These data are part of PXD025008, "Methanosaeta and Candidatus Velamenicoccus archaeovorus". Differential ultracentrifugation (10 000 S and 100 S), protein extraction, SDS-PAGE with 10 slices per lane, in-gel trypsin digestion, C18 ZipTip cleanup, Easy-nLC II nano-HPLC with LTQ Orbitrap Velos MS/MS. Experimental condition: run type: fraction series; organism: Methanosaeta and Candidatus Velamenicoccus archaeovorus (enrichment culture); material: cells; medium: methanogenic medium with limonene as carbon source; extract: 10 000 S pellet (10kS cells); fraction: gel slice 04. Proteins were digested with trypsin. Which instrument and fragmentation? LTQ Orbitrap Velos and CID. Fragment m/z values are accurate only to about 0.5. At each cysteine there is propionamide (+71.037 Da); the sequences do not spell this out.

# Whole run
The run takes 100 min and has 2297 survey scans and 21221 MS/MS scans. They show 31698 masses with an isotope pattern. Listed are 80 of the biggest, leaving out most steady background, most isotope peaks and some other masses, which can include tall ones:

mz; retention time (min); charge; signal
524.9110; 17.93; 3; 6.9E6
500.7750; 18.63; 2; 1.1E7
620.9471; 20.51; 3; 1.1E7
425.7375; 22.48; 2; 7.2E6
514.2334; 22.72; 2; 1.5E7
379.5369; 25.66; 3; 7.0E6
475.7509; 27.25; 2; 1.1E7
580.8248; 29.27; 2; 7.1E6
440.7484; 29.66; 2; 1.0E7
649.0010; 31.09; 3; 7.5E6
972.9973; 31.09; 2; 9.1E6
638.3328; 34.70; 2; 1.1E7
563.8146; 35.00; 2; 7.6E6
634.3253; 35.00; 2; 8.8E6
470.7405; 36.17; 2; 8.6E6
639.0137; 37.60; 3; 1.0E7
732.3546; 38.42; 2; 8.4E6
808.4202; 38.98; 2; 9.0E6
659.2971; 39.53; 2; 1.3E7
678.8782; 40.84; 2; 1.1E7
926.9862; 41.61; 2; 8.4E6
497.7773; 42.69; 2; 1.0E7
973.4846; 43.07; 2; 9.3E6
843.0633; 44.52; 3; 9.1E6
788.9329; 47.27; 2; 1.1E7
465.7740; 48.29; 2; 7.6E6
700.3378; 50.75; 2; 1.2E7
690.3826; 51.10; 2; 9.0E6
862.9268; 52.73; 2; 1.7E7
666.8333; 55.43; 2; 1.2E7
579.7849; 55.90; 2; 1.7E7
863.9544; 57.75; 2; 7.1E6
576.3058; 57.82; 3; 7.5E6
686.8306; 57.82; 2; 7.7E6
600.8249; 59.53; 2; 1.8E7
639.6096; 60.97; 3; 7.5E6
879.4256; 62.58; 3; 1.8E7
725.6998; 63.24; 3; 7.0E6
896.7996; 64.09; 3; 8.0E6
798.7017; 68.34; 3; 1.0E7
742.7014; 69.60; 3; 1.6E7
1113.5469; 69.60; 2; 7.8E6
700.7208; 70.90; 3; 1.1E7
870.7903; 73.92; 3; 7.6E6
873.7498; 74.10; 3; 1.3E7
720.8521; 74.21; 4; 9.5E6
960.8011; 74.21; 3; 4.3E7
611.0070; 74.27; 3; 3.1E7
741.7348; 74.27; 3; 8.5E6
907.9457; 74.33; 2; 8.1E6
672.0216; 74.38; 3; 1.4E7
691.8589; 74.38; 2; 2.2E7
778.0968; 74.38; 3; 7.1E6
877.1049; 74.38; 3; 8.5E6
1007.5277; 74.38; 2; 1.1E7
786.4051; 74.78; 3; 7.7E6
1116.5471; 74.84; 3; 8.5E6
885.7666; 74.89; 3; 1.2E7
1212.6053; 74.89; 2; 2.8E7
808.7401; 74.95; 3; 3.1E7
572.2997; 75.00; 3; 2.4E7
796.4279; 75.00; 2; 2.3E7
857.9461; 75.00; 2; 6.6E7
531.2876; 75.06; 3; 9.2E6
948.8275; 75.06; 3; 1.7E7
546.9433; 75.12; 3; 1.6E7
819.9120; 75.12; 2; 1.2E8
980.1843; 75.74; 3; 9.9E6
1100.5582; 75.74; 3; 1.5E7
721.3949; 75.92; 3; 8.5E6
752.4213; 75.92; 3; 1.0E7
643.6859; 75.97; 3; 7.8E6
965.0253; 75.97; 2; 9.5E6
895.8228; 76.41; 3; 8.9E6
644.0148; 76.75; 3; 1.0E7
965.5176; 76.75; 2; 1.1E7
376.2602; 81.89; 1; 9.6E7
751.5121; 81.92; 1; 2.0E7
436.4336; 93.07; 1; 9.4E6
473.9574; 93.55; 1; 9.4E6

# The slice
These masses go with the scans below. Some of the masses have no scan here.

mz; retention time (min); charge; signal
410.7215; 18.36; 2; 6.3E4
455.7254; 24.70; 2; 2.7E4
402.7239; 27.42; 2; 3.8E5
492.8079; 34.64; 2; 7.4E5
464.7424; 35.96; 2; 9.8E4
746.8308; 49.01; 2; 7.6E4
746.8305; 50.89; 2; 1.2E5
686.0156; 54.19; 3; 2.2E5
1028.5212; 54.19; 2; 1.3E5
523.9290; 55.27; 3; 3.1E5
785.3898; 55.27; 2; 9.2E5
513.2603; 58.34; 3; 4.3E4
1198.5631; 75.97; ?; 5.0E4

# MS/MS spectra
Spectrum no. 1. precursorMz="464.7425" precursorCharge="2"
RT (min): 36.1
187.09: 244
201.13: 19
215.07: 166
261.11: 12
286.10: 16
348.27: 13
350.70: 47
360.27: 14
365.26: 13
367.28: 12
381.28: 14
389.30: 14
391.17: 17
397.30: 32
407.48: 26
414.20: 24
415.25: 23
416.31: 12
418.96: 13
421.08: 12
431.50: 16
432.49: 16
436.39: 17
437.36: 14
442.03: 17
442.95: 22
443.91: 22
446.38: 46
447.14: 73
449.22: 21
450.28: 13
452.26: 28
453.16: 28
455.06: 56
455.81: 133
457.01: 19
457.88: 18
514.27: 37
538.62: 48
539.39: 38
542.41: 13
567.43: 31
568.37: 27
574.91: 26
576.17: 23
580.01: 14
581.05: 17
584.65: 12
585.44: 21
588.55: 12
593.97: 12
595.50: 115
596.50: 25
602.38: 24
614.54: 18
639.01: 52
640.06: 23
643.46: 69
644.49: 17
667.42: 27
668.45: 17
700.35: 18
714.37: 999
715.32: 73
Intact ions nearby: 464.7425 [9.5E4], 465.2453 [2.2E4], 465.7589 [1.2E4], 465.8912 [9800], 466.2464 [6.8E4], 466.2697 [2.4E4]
Marked peaks: a2+ at 187.09, b2+ at 215.07, b4-H2O+ at 397.30, precursor-H2O++ at 455.81, y4+ at 514.27, y5+ at 643.46, y5+ isotope at 644.49, y6+ at 714.37, y6+ isotope at 715.32
Candidates, best first:
1. TLAEFGYK (fair)

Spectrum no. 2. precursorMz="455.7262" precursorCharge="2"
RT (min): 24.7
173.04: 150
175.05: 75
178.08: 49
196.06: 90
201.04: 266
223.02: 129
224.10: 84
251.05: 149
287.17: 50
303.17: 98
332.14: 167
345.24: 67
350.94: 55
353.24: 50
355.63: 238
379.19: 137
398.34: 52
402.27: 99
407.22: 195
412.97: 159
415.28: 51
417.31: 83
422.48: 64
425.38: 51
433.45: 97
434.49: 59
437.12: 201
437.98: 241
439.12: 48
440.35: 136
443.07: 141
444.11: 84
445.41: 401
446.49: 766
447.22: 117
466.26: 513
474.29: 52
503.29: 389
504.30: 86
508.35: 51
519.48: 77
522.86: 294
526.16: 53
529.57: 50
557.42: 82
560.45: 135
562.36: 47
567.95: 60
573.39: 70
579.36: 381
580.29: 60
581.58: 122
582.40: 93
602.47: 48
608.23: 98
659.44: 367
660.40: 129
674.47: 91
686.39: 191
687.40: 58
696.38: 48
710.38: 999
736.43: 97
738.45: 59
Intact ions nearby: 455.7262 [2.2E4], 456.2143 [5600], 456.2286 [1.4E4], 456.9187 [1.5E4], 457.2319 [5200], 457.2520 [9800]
Marked peaks: a2+ at 173.04, y1+ at 175.05, b2+ at 201.04, y2+ at 303.17, b3+ at 332.14, b4+ at 445.41, precursor-H2O++ at 446.49, y3+ at 466.26, y4-NH3+ at 562.36, y4+ at 579.36, b5+ at 608.23, y5+ at 710.38, b6+ at 736.43
Candidates, best first:
1. AEMLYQR (good)

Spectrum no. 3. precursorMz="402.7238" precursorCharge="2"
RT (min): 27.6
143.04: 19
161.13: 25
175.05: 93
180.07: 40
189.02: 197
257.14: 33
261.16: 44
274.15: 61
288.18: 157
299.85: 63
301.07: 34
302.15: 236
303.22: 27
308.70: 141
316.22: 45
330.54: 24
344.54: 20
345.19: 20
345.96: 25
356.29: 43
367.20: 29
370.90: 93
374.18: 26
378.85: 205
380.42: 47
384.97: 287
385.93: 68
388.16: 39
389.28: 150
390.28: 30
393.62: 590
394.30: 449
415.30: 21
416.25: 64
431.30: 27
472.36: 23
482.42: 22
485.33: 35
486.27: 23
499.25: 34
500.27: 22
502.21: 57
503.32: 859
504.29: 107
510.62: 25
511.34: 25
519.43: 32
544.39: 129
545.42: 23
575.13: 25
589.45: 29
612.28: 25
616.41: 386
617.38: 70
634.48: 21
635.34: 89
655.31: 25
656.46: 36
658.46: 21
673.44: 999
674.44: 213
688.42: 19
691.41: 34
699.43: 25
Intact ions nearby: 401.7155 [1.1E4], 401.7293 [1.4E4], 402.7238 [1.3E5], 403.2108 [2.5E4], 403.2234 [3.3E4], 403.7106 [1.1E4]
Marked peaks: a2+ at 161.13, y1+ at 175.05, b2+ at 189.02, a3+ at 274.15, y2+ at 288.18, b3+ at 302.15, y5++ at 308.70, y3+ at 389.28, y3+ isotope at 390.28, precursor-H2O++ at 393.62, b4+ at 416.25, y4-H2O+ at 485.33, b5-H2O+ at 499.25, y4+ at 503.32, y4+ isotope at 504.29, b6-H2O+ at 612.28, y5+ at 616.41, y5+ isotope at 617.38, y6+ at 673.44, y6+ isotope at 674.44
Candidates, best first:
1. MGINTLR (firm)

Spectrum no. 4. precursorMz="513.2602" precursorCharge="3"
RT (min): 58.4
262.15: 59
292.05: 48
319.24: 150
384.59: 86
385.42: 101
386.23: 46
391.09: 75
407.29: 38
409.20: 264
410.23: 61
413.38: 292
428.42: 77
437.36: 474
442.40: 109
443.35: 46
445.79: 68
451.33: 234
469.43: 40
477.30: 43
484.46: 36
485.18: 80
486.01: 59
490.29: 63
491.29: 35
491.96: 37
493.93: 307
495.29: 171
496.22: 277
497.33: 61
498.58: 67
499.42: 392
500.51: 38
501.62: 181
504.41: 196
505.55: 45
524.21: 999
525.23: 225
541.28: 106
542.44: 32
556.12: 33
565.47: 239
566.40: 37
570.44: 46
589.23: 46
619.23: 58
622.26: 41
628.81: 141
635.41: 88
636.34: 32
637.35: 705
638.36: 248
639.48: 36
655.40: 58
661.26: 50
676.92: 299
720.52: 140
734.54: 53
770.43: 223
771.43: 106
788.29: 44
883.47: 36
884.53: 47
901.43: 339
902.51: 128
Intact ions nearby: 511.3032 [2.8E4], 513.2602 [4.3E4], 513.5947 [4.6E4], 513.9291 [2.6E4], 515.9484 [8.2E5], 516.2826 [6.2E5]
Marked peaks: y2+ at 262.15, y5++ or b6-H2O++ at 319.24, y6++ at 384.59, y3+ at 409.20, y7++ or b8-H2O++ at 442.40, b8++ or y11+++ at 451.33, y8++ at 499.42, y4+ at 524.21, y4+ isotope at 525.23, b5+ at 541.28, b5+ isotope at 542.44, b10++ at 565.47, y5+ at 637.35, y5+ isotope at 638.36, b6+ at 655.40, b7+ at 770.43, b7+ isotope at 771.43, b8+ at 901.43, b8+ isotope at 902.51
Candidates, best first:
1. ADKIINDMLDFSR (firm)

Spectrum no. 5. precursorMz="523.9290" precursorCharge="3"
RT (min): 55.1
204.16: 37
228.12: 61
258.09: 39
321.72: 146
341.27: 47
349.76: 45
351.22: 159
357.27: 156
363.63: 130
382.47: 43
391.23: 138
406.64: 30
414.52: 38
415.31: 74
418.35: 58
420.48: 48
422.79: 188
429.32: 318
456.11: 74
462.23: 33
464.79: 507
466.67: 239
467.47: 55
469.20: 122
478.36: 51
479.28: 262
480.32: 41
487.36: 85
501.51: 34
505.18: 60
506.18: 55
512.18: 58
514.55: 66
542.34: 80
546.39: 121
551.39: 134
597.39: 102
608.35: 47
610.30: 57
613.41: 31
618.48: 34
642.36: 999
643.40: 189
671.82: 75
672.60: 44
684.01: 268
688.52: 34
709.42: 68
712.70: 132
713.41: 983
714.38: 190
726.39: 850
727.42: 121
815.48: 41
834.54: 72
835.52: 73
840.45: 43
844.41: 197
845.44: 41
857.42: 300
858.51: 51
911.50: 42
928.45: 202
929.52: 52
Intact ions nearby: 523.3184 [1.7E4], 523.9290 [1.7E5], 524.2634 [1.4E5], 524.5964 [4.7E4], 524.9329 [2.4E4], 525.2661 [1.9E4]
Marked peaks: y2+ at 204.16, b2+ at 228.12, y5++ at 321.72, b3+ at 341.27, y3+ at 351.22, y6++ at 357.27, b6++ at 363.63, y7++ at 422.79, b7++ at 429.32, y4-NH3+ at 462.23, b8++ at 464.79, b4+ at 469.20, y4+ at 479.28, y4+ isotope at 480.32, y8++ at 487.36, y9-H2O++ at 542.34, b9++ at 546.39, y9++ at 551.39, b5+ at 597.39, b10++ at 610.30, y5+ at 642.36, y5+ isotope at 643.40, y11++ at 671.82, b11++ at 684.01, b12++ at 712.70, y6+ at 713.41, y6+ isotope at 714.38, b6+ at 726.39, b6+ isotope at 727.42, b7-NH3+ at 840.45, y7+ at 844.41, y7+ isotope at 845.44, b7+ at 857.42, b7+ isotope at 858.51, b8+ at 928.45, b8+ isotope at 929.52
Candidates, best first:
1. LNLQQEMAYQFGK (firm)

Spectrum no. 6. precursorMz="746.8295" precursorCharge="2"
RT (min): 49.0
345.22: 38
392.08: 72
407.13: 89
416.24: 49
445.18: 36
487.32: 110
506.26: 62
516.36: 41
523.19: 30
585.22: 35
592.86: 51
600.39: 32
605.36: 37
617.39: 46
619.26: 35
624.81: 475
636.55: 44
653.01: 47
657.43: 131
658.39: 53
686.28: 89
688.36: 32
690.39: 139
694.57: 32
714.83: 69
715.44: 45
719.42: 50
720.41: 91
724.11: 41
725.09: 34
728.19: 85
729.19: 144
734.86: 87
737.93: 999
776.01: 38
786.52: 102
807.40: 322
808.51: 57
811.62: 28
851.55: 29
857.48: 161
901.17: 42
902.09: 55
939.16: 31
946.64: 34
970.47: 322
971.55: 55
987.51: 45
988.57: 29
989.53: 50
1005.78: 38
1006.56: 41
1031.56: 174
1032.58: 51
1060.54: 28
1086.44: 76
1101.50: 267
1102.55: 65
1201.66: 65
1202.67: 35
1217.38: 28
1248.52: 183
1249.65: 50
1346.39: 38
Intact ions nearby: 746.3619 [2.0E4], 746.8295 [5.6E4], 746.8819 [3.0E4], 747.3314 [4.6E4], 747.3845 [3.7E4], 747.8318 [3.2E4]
Marked peaks: b3+ at 392.08, y3+ at 407.13, y4+ at 506.26, b4+ at 523.19, y5+ at 605.36, y10++ at 624.81, b5+ at 686.28, y11++ at 690.39, y6+ at 720.41, precursor-H2O++ at 737.93, y7+ at 807.40, y7+ isotope at 808.51, y8+ at 970.47, y8+ isotope at 971.55, b8+ at 987.51, b8+ isotope at 988.57, b9+ at 1086.44, y9+ at 1101.50, y9+ isotope at 1102.55, b10+ at 1217.38, y10+ at 1248.52, y10+ isotope at 1249.65
Candidates, best first:
1. LMM(+15.99)MYSDVVMEK (firm)

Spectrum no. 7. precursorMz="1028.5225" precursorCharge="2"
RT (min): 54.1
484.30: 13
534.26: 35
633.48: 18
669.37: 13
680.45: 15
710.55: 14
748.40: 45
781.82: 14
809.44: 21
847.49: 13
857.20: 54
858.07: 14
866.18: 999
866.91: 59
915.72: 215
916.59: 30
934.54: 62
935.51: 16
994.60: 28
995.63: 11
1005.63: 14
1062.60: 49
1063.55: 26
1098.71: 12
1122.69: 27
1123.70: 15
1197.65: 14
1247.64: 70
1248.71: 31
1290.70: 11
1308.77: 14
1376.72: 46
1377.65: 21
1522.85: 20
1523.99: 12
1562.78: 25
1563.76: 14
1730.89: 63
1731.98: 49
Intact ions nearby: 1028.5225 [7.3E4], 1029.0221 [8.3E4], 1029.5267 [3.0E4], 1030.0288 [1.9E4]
Marked peaks: y6+ at 534.26, y7+ at 633.48, b6+ at 680.45, y8+ at 748.40, b7+ at 809.44, y9+ at 847.49, y18-H2O++ at 857.20, y18++ at 866.18, y19++ at 915.72, y10+ at 934.54, y10+ isotope at 935.51, b9+ at 994.60, b9+ isotope at 995.63, y12+ at 1062.60, y12+ isotope at 1063.55, b11+ at 1122.69, b11+ isotope at 1123.70, y14+ at 1247.64, y14+ isotope at 1248.71, b13+ at 1308.77, y15+ at 1376.72, y15+ isotope at 1377.65, b15+ at 1522.85, b15+ isotope at 1523.99, y16+ at 1562.78, y16+ isotope at 1563.76, y18+ at 1730.89, y18+ isotope at 1731.98
Candidates, best first:
1. IIVPAWEGQGASVDVSADGGK (firm)

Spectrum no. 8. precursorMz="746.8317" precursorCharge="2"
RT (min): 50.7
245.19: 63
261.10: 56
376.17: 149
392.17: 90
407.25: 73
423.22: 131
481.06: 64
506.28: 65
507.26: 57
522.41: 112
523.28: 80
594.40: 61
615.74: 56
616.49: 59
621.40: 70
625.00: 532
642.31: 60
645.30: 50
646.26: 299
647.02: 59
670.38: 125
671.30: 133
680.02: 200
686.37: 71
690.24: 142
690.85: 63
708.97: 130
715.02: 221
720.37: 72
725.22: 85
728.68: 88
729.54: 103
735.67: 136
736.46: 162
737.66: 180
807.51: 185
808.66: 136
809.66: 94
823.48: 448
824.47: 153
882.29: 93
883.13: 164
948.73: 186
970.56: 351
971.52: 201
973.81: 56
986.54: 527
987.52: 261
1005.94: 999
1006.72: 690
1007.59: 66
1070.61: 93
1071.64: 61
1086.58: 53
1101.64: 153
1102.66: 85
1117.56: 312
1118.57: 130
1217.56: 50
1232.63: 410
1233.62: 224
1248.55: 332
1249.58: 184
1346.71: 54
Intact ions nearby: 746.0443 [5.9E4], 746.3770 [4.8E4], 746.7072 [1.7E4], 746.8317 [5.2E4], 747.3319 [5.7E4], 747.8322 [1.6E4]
The same precursor as scan 6, but 2 min later. A modification may sit on another residue here, which would move the fragments between the two sites. Shared peaks include scan 6's b10+, y10+ and y10++.
Marked peaks: b2+ at 245.19, b3+ at 376.17, y3+ at 423.22, b4+ at 507.26, y4+ at 522.41, y5+ at 621.40, y10++ at 625.00, a5+ at 642.31, b5+ at 670.38, y6+ at 736.46, y7+ at 823.48, y7+ isotope at 824.47, b8+ at 971.52, y8+ at 986.54, y8+ isotope at 987.52, b9+ at 1070.61, b9+ isotope at 1071.64, y9+ at 1117.56, y9+ isotope at 1118.57, b10+ at 1217.56, y10+ at 1248.55, y10+ isotope at 1249.58, b11+ at 1346.71
Candidates, best first:
1. LMMMYSDVVM(+15.99)EK (good)

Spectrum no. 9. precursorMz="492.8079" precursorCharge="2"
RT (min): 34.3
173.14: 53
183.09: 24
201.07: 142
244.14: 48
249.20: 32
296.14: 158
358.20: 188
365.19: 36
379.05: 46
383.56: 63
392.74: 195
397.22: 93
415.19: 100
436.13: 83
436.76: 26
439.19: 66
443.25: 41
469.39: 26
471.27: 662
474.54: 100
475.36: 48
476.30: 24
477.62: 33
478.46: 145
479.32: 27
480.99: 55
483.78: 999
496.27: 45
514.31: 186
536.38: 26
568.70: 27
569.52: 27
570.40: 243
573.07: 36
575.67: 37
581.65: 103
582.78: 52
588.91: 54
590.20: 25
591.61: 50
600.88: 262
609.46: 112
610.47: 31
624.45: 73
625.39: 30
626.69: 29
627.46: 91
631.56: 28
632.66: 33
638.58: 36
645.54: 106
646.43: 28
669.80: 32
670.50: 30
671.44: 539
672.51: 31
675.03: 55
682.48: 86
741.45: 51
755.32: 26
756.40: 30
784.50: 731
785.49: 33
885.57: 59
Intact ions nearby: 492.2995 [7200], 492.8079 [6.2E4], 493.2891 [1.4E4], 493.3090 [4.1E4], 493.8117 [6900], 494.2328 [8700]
Marked peaks: a2+ at 173.14, b2-H2O+ at 183.09, b2+ at 201.07, y2+ at 244.14, b3-H2O+ at 296.14, y3+ at 358.20, y7++ at 392.74, b4-H2O+ at 397.22, b4+ at 415.19, y8++ at 443.25, y4+ at 471.27, precursor-H2O++ at 483.78, b5-H2O+ at 496.27, b5+ at 514.31, y5+ at 570.40, b6-H2O+ at 609.46, b6-H2O+ isotope at 610.47, b6+ at 627.46, y6+ at 671.44, y6+ isotope at 672.51, b7+ at 741.45, y7+ at 784.50, y7+ isotope at 785.49, y8+ at 885.57
Candidates, best first:
1. VTLTVINPK (firm)

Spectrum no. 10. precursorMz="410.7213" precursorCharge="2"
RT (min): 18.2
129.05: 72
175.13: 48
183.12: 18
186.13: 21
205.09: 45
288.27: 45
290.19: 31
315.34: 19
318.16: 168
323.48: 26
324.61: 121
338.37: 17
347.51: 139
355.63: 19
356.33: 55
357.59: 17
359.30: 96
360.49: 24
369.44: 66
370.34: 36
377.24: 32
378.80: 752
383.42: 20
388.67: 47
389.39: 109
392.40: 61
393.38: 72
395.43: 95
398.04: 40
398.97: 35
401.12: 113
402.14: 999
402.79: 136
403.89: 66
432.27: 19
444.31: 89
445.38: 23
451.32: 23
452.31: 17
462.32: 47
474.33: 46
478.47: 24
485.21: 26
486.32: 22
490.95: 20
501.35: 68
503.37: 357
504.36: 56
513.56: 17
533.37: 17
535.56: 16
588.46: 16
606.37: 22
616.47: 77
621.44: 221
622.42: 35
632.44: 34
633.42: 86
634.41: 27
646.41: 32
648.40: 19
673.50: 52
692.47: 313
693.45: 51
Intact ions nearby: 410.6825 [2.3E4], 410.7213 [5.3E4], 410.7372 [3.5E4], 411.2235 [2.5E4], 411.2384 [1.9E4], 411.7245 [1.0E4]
Relative to scan 3, this peptide measures about 16.00 Da heavier. Recurring here: that scan's y1+, y2+, y3+, y4+, y5+ and y6+. Shifted by that mass: scan 3's b2+ to 205.09, b3+ to 318.16, b4+ to 432.27.
Marked peaks: y1+ at 175.13, b2+ at 205.09, y2+ at 288.27, a3+ at 290.19, b3+ at 318.16, y3+ at 389.39, precursor-H2O++ at 402.14, b4+ at 432.27, y4+ at 503.37, y4+ isotope at 504.36, y5+ at 616.47, b6+ at 646.41, y6+ at 673.50
Candidates, best first:
1. M(+15.99)GINTLR (firm)

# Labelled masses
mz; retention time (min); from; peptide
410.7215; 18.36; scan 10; M(+15.99)GINTLR
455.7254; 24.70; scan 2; AEMLYQR
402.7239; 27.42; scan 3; MGINTLR
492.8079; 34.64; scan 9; VTLTVINPK
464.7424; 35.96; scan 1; TLAEFGYK (uncertain)
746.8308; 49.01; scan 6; LMM(+15.99)MYSDVVMEK
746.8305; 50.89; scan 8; LMMMYSDVVM(+15.99)EK
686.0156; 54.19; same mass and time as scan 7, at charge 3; IIVPAWEGQGASVDVSADGGK
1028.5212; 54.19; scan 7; IIVPAWEGQGASVDVSADGGK
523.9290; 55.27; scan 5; LNLQQEMAYQFGK
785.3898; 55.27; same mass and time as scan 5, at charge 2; LNLQQEMAYQFGK
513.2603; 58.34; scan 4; ADKIINDMLDFSR
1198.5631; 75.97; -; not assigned